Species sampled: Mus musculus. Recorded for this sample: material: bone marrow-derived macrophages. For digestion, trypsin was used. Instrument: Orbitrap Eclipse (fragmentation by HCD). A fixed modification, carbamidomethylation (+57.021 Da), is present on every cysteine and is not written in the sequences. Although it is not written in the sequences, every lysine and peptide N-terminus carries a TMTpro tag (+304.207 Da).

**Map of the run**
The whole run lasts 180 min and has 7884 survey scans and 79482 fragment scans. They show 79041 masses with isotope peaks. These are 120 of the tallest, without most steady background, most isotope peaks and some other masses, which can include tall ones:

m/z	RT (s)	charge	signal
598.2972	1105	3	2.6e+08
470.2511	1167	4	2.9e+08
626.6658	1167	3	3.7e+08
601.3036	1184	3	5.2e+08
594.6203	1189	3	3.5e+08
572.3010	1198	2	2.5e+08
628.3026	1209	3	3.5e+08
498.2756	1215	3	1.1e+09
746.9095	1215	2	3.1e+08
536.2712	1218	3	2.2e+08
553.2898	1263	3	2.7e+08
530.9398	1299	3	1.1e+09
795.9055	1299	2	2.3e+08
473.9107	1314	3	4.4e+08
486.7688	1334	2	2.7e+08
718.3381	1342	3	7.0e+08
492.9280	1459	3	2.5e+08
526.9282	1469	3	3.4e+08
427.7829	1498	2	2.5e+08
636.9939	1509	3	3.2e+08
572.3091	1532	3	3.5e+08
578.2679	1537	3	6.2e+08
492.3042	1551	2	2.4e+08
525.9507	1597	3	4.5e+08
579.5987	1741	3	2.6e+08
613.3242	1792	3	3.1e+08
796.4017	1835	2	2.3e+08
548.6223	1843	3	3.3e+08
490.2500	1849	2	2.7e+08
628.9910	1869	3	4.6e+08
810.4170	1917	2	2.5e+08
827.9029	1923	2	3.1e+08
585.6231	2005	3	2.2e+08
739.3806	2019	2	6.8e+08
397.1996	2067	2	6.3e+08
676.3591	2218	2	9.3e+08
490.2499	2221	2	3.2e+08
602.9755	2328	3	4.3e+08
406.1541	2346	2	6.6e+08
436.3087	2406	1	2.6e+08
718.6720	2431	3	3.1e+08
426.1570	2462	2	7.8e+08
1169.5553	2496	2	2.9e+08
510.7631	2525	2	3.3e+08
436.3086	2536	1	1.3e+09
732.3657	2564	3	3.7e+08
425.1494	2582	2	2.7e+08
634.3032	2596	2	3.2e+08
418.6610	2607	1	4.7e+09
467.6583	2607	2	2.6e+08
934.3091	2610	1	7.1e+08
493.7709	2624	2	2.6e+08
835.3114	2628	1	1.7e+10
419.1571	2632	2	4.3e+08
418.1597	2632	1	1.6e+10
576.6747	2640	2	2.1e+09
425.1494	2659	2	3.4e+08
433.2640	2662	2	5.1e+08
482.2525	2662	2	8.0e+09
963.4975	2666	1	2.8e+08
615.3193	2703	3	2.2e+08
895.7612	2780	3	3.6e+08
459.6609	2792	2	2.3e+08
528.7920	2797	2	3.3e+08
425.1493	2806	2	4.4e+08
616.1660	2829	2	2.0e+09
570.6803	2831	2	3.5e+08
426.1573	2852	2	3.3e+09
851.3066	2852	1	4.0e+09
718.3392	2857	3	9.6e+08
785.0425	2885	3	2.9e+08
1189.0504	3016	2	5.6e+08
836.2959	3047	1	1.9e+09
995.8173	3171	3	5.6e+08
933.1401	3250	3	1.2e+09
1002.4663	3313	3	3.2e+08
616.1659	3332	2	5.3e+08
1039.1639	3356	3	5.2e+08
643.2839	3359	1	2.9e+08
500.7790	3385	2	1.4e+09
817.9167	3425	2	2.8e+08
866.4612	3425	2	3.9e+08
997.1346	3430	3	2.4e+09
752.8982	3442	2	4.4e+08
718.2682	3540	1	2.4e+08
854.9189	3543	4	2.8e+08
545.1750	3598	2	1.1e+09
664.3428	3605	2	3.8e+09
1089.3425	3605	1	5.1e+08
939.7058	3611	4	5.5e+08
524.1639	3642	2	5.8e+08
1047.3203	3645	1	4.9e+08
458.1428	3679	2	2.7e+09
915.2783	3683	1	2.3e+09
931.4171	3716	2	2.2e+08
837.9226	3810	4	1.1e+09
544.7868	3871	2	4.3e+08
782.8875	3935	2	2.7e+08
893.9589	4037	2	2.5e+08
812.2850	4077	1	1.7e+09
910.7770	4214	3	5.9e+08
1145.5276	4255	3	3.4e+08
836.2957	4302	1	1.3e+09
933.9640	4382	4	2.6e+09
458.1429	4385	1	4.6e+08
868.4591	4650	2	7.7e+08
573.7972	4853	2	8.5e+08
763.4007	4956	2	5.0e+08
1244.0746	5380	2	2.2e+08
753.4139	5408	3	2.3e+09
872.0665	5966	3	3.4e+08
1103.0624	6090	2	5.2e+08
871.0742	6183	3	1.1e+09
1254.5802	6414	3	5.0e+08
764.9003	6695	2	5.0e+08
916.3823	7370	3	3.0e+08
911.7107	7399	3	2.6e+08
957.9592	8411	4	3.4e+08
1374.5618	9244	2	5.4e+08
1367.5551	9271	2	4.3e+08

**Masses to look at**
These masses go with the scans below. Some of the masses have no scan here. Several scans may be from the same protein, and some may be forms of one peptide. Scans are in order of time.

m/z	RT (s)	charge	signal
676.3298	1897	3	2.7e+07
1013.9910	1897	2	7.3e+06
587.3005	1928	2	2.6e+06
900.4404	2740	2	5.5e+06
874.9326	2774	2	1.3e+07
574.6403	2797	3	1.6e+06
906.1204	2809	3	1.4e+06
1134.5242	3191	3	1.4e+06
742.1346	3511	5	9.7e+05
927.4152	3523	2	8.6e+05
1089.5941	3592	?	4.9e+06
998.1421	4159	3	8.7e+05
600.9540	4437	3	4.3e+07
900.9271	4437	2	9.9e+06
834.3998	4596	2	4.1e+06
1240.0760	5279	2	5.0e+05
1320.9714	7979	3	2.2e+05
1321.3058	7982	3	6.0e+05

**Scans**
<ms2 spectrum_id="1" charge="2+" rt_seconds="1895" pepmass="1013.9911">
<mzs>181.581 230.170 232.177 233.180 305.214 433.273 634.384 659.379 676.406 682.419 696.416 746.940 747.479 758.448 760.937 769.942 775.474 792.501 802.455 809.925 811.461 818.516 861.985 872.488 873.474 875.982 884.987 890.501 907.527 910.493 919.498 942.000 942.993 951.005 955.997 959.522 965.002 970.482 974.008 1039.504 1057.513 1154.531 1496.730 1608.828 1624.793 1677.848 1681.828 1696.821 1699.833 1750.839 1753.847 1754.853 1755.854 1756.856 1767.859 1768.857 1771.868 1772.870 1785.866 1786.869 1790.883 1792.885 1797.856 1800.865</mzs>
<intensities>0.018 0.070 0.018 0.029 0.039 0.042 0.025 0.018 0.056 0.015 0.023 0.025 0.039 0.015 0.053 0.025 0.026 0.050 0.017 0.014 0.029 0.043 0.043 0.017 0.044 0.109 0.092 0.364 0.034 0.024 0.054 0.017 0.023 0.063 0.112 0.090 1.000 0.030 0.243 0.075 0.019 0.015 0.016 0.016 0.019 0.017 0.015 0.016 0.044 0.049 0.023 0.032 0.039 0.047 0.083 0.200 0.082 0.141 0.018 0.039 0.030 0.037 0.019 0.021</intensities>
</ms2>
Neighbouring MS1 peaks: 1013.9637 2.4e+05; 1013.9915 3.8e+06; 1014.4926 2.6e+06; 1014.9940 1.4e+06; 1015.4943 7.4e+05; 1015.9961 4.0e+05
ID: QSRVDS(ph)KETEC - 0.99
Identified fragments: 965.002 = precursor-H3PO4^2 | 890.501 = b5 | 875.982 = b10-H3PO4^2 | 959.522 = b6-H3PO4 | 676.406 = b3 | 760.937 = b8-H3PO4^2 | 873.474 = b5-NH3 | 433.273 = b1 | 747.479 = a4 | 305.214 = intact tag | 970.482 = y5 | 811.461 = b9-H3PO4^2 | 775.474 = b4 | 696.416 = b7-H3PO4^2 | 659.379 = b3-NH3 | 872.488 = b5-H2O | 1496.730 = y10-H3PO4 | 1154.531 = y7-H3PO4 | 758.448 = b4-NH3 | 809.925 = b8^2

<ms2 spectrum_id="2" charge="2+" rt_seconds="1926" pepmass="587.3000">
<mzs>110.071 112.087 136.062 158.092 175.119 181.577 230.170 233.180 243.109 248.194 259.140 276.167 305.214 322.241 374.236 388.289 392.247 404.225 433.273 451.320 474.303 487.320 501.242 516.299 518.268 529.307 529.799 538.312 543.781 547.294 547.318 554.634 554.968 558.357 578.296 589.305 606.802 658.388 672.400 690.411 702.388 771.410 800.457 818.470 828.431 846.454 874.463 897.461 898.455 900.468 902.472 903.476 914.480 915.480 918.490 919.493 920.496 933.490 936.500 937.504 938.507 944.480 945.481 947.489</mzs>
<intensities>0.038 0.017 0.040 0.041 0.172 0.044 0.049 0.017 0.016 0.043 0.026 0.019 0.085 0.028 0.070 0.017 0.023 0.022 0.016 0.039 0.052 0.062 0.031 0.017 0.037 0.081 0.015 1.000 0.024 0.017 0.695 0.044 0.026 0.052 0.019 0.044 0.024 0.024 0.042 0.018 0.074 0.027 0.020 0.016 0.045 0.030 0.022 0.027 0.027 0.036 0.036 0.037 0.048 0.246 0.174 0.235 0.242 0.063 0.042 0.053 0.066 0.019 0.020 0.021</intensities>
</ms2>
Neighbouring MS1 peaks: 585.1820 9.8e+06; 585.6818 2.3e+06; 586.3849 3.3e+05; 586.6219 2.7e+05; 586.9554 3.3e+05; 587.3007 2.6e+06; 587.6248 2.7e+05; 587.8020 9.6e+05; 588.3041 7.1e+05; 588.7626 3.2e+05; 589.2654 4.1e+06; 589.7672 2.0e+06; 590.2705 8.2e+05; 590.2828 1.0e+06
ID: S(ph)LANQTR - 0.99
Identified fragments: 538.312 = precursor-H3PO4^2 | 175.119 = y1 | 305.214 = intact tag | 702.388 = y6 | 487.320 = b2-H3PO4 | 558.357 = b3-H3PO4 | 589.305 = y5 | 672.400 = b4-H3PO4 | 158.092 = y1-NH3 | 518.268 = y4 | 501.242 = y4-NH3 | 259.140 = y2-NH3 | 404.225 = y3 | 800.457 = b5-H3PO4 | 276.167 = y2 | 578.296 = precursor-H2O^2 | 112.087 = imm. R-NH3

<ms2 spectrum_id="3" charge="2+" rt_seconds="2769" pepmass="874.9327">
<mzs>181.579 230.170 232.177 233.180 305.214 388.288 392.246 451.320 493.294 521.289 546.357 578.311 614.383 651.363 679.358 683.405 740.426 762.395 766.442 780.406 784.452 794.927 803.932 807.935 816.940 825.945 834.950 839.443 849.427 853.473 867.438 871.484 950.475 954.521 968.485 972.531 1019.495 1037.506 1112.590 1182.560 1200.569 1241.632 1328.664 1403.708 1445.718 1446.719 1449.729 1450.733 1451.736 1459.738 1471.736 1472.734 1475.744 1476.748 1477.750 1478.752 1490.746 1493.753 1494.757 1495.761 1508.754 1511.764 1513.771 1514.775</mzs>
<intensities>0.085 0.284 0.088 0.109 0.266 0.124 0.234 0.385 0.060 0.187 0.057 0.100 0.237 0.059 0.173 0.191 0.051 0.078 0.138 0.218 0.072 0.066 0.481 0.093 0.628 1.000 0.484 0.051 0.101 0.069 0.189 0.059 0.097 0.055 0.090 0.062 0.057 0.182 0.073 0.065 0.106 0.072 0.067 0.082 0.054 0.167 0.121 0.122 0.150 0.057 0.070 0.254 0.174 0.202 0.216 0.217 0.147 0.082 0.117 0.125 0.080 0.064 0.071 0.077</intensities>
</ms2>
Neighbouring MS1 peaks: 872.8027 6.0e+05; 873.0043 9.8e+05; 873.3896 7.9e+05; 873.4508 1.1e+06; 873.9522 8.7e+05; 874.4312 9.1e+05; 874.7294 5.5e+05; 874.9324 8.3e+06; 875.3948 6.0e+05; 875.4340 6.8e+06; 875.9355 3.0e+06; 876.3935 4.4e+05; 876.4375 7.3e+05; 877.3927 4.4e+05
ID: SEGTTSTS(ph)YK - 0.99
Identified fragments: 825.945 = precursor-H3PO4^2 | 451.320 = y1 | 305.214 = intact tag | 614.383 = y2 | 392.246 = b1 | 780.406 = b5 | 683.405 = y3-H3PO4 | 867.438 = b6 | 521.289 = b2 | 1037.506 = b8-H3PO4 | 679.358 = b4 | 1200.569 = b9-H3PO4 | 849.427 = b6-H2O | 578.311 = b3 | 950.475 = b7-H2O | 968.485 = b7 | 762.395 = b5-H2O | 784.452 = y4-H3PO4 | 972.531 = y6-H3PO4 | 493.294 = a2 | 651.363 = a4 | 871.484 = y5-H3PO4 | 839.443 = a6

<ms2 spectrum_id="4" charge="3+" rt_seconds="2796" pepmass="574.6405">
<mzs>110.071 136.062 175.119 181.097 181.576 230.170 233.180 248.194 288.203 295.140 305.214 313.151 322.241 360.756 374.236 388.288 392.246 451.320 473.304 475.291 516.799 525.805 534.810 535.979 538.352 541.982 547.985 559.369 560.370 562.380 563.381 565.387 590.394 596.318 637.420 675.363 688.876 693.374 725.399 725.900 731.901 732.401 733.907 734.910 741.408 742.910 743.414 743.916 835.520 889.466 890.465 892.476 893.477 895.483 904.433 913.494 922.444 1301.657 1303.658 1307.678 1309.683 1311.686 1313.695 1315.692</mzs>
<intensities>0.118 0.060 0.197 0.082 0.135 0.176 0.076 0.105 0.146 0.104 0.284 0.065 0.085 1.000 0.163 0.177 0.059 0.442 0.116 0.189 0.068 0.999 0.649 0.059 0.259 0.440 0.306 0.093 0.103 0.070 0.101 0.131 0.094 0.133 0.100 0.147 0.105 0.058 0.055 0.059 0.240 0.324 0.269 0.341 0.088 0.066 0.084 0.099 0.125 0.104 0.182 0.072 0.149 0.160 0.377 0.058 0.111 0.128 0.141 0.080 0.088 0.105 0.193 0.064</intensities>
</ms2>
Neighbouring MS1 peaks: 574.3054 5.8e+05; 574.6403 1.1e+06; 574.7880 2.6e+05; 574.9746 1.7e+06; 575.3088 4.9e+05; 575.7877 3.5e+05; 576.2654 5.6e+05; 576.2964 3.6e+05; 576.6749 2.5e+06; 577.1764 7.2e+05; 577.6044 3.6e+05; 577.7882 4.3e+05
ID: SVS(ph)DNDIRK - 0.80 / S(ph)VSDNDIRK - 0.20
Identified fragments (top candidate): 360.756 = y3^2 | 451.320 = y1 | 541.982 = precursor-H3PO4^3 | 904.433 = b6-H3PO4 | 305.214 = intact tag | 475.291 = y5^2 | 675.363 = b4-H3PO4 | 473.304 = b2-H2O | 590.394 = y2-NH3 | 392.246 = b1

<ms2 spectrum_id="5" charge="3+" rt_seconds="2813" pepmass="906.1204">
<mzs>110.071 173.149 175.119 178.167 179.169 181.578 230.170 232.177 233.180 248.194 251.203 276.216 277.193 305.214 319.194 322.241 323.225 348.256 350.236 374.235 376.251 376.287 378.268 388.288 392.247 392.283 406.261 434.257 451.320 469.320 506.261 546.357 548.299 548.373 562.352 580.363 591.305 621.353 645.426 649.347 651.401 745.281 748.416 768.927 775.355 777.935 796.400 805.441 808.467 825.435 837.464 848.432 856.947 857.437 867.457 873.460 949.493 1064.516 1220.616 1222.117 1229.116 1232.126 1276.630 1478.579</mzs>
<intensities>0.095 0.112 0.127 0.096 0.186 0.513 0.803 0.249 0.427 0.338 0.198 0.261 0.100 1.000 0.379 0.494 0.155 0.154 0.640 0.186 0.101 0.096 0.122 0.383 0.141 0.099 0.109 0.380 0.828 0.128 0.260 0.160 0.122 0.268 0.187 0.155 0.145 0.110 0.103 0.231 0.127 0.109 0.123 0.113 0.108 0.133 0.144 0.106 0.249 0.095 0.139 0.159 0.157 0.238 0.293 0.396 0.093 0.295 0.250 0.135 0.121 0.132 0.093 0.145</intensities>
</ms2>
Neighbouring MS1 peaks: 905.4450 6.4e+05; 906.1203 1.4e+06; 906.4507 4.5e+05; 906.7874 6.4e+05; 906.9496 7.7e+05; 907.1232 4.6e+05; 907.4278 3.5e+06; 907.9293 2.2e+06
ID: EGGTVGSGDSS(ph)EKGEAEK - 0.60 / EGGTVGSGDS(ph)SEKGEAEK - 0.40
Identified fragments (top candidate): 305.214 = intact tag | 451.320 = y1 | 873.460 = precursor-H3PO4^3 | 434.257 = b1 | 1064.516 = b9 | 649.347 = b4 | 562.352 = y2-H2O | 580.363 = y2 | 837.464 = y5 | 777.935 = y9-H3PO4^2 | 651.401 = y3 | 748.416 = b5 | 548.299 = b3 | 621.353 = a4 | 406.261 = a1 | 805.441 = b6 | 949.493 = b8

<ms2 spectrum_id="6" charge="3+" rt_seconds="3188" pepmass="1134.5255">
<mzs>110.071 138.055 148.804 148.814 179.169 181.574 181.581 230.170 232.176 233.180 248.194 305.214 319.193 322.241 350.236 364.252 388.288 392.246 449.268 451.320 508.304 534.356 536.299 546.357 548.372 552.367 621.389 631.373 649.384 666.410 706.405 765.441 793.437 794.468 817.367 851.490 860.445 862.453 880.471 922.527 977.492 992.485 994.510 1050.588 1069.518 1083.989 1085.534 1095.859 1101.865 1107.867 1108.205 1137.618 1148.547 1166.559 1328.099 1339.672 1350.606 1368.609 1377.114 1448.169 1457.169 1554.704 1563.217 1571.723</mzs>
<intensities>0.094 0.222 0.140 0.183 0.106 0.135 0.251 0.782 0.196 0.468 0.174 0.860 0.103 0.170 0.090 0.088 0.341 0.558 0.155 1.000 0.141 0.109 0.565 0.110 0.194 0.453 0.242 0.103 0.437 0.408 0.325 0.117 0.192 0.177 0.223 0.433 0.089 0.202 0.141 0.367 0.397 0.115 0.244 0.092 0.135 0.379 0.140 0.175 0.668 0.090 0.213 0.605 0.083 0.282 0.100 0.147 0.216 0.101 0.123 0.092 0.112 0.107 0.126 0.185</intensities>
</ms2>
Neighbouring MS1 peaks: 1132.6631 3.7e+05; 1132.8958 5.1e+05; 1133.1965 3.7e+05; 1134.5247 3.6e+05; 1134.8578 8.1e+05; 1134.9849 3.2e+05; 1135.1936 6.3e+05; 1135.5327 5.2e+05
ID: SGSLGSSNGDS(ph)DTEREVSDSQAGQNTK - 0.90
Identified fragments: 451.320 = y1 | 305.214 = intact tag | 1101.865 = precursor-H3PO4^3 | 1137.618 = y8 | 536.299 = b3 | 392.246 = b1 | 552.367 = y2 | 649.384 = b4 | 851.490 = y5 | 666.410 = y3 | 977.492 = y15^2 | 1083.989 = b19-H3PO4^2 | 922.527 = y6 | 706.405 = b5 | 1166.559 = b10 | 994.510 = b8 | 621.389 = a4 | 1350.606 = b12-H3PO4 | 862.453 = y13^2 | 793.437 = b6 | 794.468 = y4 | 449.268 = b2 | 1339.672 = y10 | 508.304 = a3 | 880.471 = b7 | 1069.518 = y17-H3PO4^2 | 765.441 = a6 | 534.356 = y2-H2O | 631.373 = b4-H2O | 1328.099 = y23-H3PO4^2 | 1050.588 = y7 | 364.252 = a1 | 1148.547 = b10-H2O

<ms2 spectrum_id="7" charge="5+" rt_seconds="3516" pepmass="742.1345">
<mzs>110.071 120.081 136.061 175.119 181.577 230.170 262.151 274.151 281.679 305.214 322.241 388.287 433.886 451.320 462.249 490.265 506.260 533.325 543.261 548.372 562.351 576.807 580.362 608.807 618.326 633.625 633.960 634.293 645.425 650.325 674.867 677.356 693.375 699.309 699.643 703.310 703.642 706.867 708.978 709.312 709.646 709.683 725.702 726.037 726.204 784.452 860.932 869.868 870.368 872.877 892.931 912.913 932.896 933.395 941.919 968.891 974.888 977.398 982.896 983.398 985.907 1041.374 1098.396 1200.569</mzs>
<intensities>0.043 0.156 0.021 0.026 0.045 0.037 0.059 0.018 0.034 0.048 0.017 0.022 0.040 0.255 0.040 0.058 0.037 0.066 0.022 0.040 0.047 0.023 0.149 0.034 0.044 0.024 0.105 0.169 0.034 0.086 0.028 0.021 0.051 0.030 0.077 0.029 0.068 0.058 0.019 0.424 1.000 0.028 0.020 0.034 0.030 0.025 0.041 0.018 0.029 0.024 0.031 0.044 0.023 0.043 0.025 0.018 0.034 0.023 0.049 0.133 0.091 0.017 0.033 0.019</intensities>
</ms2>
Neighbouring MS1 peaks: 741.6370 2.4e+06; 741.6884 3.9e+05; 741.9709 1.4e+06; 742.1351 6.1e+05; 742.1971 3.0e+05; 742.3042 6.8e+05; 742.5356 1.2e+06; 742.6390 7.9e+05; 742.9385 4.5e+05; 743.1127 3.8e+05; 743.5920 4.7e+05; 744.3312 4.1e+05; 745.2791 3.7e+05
ID: LDHQRM(ox)DT(ph)IQEDPSTDSHADDDGFEK - 0.90
Identified fragments: 451.320 = y1 | 120.081 = imm. F | 580.362 = y2 | 650.325 = b8-H3PO4^2 | 533.325 = b2 | 706.867 = b9-H3PO4^2 | 305.214 = intact tag | 562.351 = y2-H2O | 912.913 = y14^2 | 110.071 = imm. H | 281.679 = y2-H2O^2 | 608.807 = b7^2 | 892.931 = b12-H3PO4^2 | 699.309 = b8^2 | 941.919 = b12^2 | 784.452 = y4 | 1200.569 = y8

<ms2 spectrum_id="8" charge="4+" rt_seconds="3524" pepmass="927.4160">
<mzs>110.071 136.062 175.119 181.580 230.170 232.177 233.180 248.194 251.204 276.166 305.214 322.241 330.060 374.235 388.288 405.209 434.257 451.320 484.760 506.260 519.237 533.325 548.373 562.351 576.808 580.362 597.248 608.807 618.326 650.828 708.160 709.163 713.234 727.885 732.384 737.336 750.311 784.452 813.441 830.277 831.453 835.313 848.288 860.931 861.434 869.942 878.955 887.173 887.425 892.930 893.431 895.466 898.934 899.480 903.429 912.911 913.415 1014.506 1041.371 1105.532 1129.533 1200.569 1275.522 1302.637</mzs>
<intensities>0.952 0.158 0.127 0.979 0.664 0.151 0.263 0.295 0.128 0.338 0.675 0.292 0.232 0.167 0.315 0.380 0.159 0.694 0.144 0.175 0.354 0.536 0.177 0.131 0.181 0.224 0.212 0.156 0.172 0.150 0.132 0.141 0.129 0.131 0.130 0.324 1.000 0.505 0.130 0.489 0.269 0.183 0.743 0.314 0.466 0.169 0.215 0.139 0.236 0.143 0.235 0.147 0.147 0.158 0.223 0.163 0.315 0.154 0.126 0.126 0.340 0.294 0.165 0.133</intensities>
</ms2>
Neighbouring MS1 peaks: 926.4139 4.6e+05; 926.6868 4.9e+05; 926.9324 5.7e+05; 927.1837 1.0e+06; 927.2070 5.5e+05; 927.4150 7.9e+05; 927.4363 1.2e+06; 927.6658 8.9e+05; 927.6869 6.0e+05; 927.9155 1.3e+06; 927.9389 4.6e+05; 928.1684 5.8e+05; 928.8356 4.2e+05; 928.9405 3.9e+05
Same neutral mass as scan 7, in a different charge state and at about the same time. Shared peaks include scan 7's b2, b7^2, y1, y2, y4, y8 and y14^2.
ID: LDHQRM(ox)DT(ph)IQEDPSTDSHADDDGFEK - 0.85 / something unlisted - 0.15
Identified fragments: 110.071 = imm. H | 451.320 = y1 | 305.214 = intact tag | 533.325 = b2 | 784.452 = y4 | 1129.533 = y7 | 913.415 = y14^2+i | 1200.569 = y8 | 893.431 = b12-H3PO4^2+i | 580.362 = y2 | 912.911 = y14^2 | 899.480 = y5 | 608.807 = b7^2 | 1014.506 = y6 | 892.930 = b12-H3PO4^2 | 562.351 = y2-H2O

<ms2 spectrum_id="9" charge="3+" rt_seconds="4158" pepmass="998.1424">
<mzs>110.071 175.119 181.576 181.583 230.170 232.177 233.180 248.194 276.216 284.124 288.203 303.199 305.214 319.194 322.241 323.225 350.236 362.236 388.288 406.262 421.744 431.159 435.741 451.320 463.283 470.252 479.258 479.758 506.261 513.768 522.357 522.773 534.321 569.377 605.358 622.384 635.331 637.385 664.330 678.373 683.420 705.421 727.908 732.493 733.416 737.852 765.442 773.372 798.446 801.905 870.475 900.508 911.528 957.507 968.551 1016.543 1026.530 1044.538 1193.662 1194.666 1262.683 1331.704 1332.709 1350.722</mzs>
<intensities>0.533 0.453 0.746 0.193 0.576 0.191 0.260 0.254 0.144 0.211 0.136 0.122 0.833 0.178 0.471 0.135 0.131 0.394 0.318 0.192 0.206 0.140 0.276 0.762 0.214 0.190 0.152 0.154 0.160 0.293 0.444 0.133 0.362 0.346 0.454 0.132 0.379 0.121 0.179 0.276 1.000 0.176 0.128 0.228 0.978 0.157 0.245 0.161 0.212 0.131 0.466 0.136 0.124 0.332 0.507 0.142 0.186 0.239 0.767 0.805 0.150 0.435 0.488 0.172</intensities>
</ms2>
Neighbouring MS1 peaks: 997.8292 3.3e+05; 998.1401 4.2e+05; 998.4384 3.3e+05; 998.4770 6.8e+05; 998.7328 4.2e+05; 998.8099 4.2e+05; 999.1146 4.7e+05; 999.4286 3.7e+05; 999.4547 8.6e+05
ID: TQAQHSSPGEM(ox)ASS(ph)PQGLDNPALLR - 0.95
Identified fragments: 683.420 = y6 | 733.416 = b4 | 305.214 = intact tag | 1194.666 = y11+i | 1193.662 = y11 | 110.071 = imm. H | 968.551 = y9 | 870.475 = b5 | 605.358 = b3 | 175.119 = y1 | 534.321 = b2 | 569.377 = y5 | 957.507 = b6 | 513.768 = b7-H2O^2 | 435.741 = b5^2 | 1044.538 = b7 | 798.446 = y7 | 284.124 = internal PGE | 406.262 = b1 | 470.252 = b6-H2O^2 | 1026.530 = b7-H2O | 664.330 = b10^2 | 705.421 = a4 | 773.372 = b12^2 | 737.852 = b11^2 | 479.758 = b6^2+i | 479.258 = b6^2 | 1262.683 = y12-H3PO4 | 1016.543 = a7 | 431.159 = internal PGEM(ox) | 288.203 = y2 | 522.773 = b7^2 | 911.528 = y8

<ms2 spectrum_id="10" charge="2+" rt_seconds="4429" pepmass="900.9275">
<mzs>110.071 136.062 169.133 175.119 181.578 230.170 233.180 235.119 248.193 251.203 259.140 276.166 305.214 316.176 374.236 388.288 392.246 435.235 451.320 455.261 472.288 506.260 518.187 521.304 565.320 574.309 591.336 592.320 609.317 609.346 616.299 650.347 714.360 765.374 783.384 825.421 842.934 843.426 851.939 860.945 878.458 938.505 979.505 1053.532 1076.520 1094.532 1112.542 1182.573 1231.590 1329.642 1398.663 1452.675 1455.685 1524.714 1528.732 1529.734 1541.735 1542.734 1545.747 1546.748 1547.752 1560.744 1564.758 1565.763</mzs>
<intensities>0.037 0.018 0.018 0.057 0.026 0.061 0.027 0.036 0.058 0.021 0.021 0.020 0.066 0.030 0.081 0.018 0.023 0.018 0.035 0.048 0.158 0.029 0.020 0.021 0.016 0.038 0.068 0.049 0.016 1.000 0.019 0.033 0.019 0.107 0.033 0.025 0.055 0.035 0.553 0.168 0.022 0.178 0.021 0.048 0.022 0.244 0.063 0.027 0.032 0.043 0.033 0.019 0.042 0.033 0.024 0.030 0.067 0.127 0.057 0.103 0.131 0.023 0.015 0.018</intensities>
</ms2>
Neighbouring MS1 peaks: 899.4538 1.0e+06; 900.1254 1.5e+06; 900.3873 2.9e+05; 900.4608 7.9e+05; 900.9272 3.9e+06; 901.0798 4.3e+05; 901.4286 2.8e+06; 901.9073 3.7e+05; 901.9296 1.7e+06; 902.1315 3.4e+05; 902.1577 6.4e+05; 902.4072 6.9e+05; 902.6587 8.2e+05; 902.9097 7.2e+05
ID: S(ph)FEDLTDHPVTR - 0.99
Identified fragments: 609.346 = y5 | 851.939 = precursor-H3PO4^2 | 1094.532 = b7-H3PO4 | 938.505 = y8 | 472.288 = y4 | 765.374 = b4-H3PO4 | 591.336 = y5-H2O | 305.214 = intact tag | 175.119 = y1 | 592.320 = y5-NH3 | 455.261 = y4-NH3 | 1053.532 = y9 | 1329.642 = y11 | 110.071 = imm. H | 235.119 = internal HP | 650.347 = b3-H3PO4 | 1231.590 = b8-H3PO4 | 1182.573 = y10 | 825.421 = y7 | 878.458 = b5-H3PO4 | 259.140 = y2-NH3 | 521.304 = b2-H3PO4 | 979.505 = b6-H3PO4 | 276.166 = y2 | 616.299 = b8-H3PO4^2 | 714.360 = b10-H3PO4^2 | 435.235 = internal HPVT

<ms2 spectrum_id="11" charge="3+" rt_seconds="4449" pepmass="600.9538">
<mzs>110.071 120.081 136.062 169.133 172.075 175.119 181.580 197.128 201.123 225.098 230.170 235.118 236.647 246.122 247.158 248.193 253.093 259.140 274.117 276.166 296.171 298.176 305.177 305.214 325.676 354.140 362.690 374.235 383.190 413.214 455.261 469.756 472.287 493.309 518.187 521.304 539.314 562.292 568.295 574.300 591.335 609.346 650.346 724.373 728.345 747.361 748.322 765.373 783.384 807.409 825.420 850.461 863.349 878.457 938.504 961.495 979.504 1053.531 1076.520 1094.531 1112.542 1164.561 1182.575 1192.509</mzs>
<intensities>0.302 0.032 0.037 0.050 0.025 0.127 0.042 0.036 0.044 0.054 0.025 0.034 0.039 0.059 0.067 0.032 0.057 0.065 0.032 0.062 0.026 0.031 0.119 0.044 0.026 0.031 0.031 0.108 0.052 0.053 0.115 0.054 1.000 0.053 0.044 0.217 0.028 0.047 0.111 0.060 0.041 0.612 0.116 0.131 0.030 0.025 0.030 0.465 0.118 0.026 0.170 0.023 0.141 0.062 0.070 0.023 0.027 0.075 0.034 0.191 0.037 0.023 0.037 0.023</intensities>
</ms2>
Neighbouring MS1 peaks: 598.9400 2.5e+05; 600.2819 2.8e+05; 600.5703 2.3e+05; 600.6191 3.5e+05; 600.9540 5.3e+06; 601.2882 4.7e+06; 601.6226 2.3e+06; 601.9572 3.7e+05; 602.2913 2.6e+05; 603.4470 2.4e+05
Same neutral mass as scan 10, in a different charge state and at about the same time. Recurring here: that scan's y1, y2, y4, y5, y7, y8, y9 and y10.
ID: S(ph)FEDLTDHPVTR - 0.99
Identified fragments: 472.287 = y4 | 609.346 = y5 | 765.373 = b4-H3PO4 | 110.071 = imm. H | 521.304 = b2-H3PO4 | 1094.531 = b7-H3PO4 | 825.420 = y7 | 863.349 = b4 | 724.373 = y6 | 175.119 = y1 | 305.177 = y5^2 | 650.346 = b3-H3PO4 | 455.261 = y4-NH3 | 568.295 = precursor-H3PO4^3 | 1053.531 = y9 | 938.504 = y8 | 259.140 = y2-NH3 | 276.166 = y2 | 878.457 = b5-H3PO4 | 253.093 = internal DH | 469.756 = y8^2 | 225.098 = internal DH-CO | 413.214 = y7^2 | 169.133 = internal PV-CO | 201.123 = internal VT | 305.214 = intact tag | 591.335 = y5-H2O | 236.647 = y4^2 | 1182.575 = y10 | 197.128 = internal PV | 235.118 = internal HP | 120.081 = imm. F | 298.176 = internal PVT | 362.690 = y6^2 | 354.140 = internal TDH | 748.322 = b3 | 979.504 = b6-H3PO4 | 296.171 = y5-H2O^2 | 807.409 = y7-H2O | 1164.561 = y10-H2O | 1192.509 = b7

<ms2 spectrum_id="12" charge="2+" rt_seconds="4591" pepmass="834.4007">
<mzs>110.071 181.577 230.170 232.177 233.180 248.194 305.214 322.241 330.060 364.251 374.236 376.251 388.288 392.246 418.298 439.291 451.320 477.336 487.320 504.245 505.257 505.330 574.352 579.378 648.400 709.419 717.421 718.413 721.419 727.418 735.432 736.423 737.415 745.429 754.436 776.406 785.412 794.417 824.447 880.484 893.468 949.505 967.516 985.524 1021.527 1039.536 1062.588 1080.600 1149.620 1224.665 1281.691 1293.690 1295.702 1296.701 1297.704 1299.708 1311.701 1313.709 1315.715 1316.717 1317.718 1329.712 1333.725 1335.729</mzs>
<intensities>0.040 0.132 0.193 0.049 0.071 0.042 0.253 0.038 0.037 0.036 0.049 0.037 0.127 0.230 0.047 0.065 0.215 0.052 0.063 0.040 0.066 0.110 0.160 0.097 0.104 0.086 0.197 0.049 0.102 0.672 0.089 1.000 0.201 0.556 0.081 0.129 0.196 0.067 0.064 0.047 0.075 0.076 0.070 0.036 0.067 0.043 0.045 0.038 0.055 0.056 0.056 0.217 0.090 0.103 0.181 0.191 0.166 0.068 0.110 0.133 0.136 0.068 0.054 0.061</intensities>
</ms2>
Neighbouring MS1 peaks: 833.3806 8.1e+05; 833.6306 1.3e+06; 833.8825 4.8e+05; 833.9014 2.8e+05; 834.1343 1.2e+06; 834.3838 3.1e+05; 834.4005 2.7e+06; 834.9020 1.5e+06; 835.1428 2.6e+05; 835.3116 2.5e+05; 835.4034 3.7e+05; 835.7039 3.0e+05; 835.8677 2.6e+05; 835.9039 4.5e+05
ID: SIS(ph)YSS(ph)QK - 0.95
Identified fragments: 305.214 = intact tag | 392.246 = b1 | 451.320 = y1 | 737.415 = b4-H3PO4 | 785.412 = precursor-H3PO4^2 | 574.352 = b3-H3PO4 | 505.330 = b2 | 648.400 = y3-H3PO4 | 579.378 = y2 | 735.432 = y4-H3PO4 | 824.447 = b5-H3PO4 | 487.320 = b2-H2O | 477.336 = a2 | 364.251 = a1

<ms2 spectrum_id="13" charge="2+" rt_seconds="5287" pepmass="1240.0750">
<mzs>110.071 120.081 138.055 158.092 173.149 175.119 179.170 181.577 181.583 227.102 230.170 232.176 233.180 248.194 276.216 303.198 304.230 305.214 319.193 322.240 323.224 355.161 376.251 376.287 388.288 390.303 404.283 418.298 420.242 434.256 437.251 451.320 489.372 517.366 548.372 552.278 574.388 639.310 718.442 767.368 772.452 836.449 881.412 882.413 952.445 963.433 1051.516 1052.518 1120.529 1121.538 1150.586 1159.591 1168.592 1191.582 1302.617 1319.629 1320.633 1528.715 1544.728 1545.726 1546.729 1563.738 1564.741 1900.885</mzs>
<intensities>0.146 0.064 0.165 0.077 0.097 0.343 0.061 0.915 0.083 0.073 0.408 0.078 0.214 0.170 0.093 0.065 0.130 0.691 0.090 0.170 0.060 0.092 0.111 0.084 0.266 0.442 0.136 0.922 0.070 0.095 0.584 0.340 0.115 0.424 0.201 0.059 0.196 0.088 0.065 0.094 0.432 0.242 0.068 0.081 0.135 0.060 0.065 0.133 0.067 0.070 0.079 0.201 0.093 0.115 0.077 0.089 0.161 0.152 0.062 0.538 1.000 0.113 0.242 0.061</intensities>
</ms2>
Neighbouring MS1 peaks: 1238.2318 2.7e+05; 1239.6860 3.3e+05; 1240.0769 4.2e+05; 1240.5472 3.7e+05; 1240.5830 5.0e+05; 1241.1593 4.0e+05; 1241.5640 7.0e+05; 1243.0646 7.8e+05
ID: LVGM(ox)DPEQAS(ph)VANQSDYVR - 0.99
Identified fragments: 1546.729 = y14-H3PO4+i | 418.298 = b1 | 305.214 = intact tag | 437.251 = y3 | 1545.726 = y14-H3PO4 | 390.303 = a1 | 772.452 = b5-CH4SO | 517.366 = b2 | 175.119 = y1 | 836.449 = b5 | 574.388 = b3 | 952.445 = y8 | 489.372 = a2 | 1191.582 = y11-H3PO4 | 767.368 = y6 | 355.161 = internal PEQ | 1319.629 = y12-H3PO4 | 639.310 = y5 | 158.092 = y1-NH3 | 1121.538 = y10-H3PO4+i | 881.412 = y7 | 1120.529 = y10-H3PO4 | 1051.516 = y9 | 552.278 = y4

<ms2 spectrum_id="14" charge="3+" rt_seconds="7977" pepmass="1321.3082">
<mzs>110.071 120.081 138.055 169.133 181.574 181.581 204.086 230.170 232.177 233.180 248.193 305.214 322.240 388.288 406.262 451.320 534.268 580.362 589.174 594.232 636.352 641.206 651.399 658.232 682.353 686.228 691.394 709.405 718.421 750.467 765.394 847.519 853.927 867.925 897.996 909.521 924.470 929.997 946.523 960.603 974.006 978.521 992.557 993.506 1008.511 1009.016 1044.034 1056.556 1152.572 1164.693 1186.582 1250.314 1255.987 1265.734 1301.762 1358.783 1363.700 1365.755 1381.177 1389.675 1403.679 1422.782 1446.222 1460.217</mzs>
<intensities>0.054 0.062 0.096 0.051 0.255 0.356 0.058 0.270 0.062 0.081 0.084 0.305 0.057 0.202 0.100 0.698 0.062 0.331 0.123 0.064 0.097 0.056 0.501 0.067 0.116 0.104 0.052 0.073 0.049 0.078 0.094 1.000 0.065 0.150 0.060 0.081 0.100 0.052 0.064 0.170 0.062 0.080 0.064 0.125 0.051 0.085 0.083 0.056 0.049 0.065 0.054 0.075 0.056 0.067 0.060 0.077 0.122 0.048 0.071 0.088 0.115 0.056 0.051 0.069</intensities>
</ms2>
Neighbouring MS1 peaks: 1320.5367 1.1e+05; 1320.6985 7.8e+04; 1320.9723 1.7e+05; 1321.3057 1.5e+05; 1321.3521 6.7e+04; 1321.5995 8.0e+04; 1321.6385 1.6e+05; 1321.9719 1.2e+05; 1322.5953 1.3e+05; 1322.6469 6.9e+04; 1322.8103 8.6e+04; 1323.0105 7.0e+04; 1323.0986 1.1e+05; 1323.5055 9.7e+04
ID: TTEELDRVDQNELVSAS(ph)ES(ph)QTGFLPVAEK with an M+1 precursor - 0.45 / TTEELDRVDQNELVS(ph)ASES(ph)QTGFLPVAEK with an M+1 precursor - 0.25 / TTEELDRVDQNELVS(ph)AS(ph)ESQTGFLPVAEK with an M+1 precursor - 0.20
Identified fragments (top candidate): 847.519 = y5 | 451.320 = y1 | 651.399 = y3 | 580.362 = y2 | 305.214 = intact tag | 960.603 = y6 | 867.925 = b12^2 | 993.506 = b6 | 1363.700 = b9 | 682.353 = b9^2 | 406.262 = b1 | 924.470 = b13^2 | 636.352 = b3 | 765.394 = b4 | 1009.016 = b15-H2O^2+i | 1044.034 = b16-H2O^2 | 750.467 = y4 | 1265.734 = y9 | 1164.693 = y8 | 120.081 = imm. F | 974.006 = b14^2 | 1186.582 = y19-H3PO4^2 | 1008.511 = b15-H2O^2

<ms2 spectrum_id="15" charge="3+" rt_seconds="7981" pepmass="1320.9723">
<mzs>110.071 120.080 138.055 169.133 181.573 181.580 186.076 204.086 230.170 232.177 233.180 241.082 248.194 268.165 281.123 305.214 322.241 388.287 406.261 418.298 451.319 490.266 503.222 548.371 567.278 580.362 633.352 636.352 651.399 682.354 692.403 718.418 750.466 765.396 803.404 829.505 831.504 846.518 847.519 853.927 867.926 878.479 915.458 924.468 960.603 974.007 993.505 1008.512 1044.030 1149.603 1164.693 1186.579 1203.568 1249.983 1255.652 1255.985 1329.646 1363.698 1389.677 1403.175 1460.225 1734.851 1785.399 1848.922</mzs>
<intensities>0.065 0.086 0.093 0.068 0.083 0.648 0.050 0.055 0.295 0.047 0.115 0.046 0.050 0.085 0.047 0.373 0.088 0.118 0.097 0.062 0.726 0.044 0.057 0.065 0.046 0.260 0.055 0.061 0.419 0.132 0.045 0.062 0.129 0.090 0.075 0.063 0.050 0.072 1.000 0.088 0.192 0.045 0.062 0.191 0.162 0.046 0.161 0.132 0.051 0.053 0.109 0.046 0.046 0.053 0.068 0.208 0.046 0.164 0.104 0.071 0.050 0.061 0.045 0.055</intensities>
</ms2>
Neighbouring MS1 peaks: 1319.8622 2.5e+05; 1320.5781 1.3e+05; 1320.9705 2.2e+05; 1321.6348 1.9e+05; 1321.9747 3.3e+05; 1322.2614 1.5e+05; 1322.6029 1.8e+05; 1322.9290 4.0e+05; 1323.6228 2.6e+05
ID: TTEELDRVDQNELVSAS(ph)ES(ph)QTGFLPVAEK - 0.35 / TTEELDRVDQNELVSASES(ph)QT(ph)GFLPVAEK - 0.20 / TTEELDRVDQNELVSAS(ph)ESQT(ph)GFLPVAEK - 0.20 / TTEELDRVDQNELVS(ph)ASES(ph)QTGFLPVAEK - 0.05
Identified fragments (top candidate): 847.519 = y5 | 451.319 = y1 | 651.399 = y3 | 305.214 = intact tag | 580.362 = y2 | 867.926 = b12^2 | 924.468 = b13^2 | 1363.698 = b9 | 960.603 = y6 | 993.505 = b6 | 682.354 = b9^2 | 1008.512 = b15-H2O^2 | 750.466 = y4 | 1164.693 = y8 | 406.261 = b1 | 765.396 = b4 | 120.080 = imm. F | 268.165 = internal PVA | 803.404 = b11^2 | 829.505 = y5-H2O | 915.458 = b13-H2O^2 | 1734.851 = b12 | 636.352 = b3 | 1149.603 = b7 | 1044.030 = b16-H2O^2 | 974.007 = b14^2 | 1186.579 = y19-H3PO4^2 | 878.479 = b5

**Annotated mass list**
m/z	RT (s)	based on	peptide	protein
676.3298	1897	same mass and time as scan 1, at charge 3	QSRVDS(ph)KETEC	Adam17
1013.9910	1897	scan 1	QSRVDS(ph)KETEC	Adam17
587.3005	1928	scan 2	S(ph)LANQTR	Zdhhc5
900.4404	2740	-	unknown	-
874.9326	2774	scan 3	SEGTTSTS(ph)YK	Zdhhc5
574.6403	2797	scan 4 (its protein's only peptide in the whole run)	SVS(ph)DNDIRK (site uncertain)	Vcp (rests on one peptide)
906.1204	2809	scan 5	EGGTVGSGDSS(ph)EKGEAEK (site uncertain)	Hirip3
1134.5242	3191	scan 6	SGSLGSSNGDS(ph)DTEREVSDSQAGQNTK	Hirip3
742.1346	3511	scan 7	LDHQRM(ox)DT(ph)IQEDPSTDSHADDDGFEK	Adam17
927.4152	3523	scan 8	LDHQRM(ox)DT(ph)IQEDPSTDSHADDDGFEK	Adam17
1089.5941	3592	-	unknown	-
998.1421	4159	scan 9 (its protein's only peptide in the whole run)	TQAQHSSPGEM(ox)ASS(ph)PQGLDNPALLR	Ddi2 (rests on one peptide)
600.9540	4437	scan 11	S(ph)FEDLTDHPVTR	Adam17
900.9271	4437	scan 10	S(ph)FEDLTDHPVTR	Adam17
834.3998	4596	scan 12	SIS(ph)YSS(ph)QK	Zdhhc5
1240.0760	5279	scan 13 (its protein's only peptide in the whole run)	LVGM(ox)DPEQAS(ph)VANQSDYVR	Zdhhc20 (rests on one peptide)
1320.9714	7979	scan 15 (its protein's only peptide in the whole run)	TTEELDRVDQNELVSAS(ph)ES(ph)QTGFLPVAEK (site uncertain)	Slc7a1 (rests on one peptide)
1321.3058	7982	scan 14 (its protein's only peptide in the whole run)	TTEELDRVDQNELVSAS(ph)ES(ph)QTGFLPVAEK with an M+1 precursor (site uncertain)	Slc7a1 (rests on one peptide)

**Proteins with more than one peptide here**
- Scans 1, 7, 8, 10 and 11: 3 peptides of Disintegrin and metalloproteinase domain-containing protein 17 (Adam17, Q9Z0F8). These scans cover residues 757-782, 794-805 and 817-827 of its 827 residues.
- Scans 2, 3 and 12: 3 peptides of Palmitoyltransferase ZDHHC5 (Zdhhc5, Q8VDZ4). These scans cover residues 448-464 and 634-641 of its 715 residues.
- Scans 5 and 6: 2 peptides of HIRA-interacting protein 3 (Hirip3, Q8BLH7). These scans cover residues 304-321 and 379-405 of its 601 residues.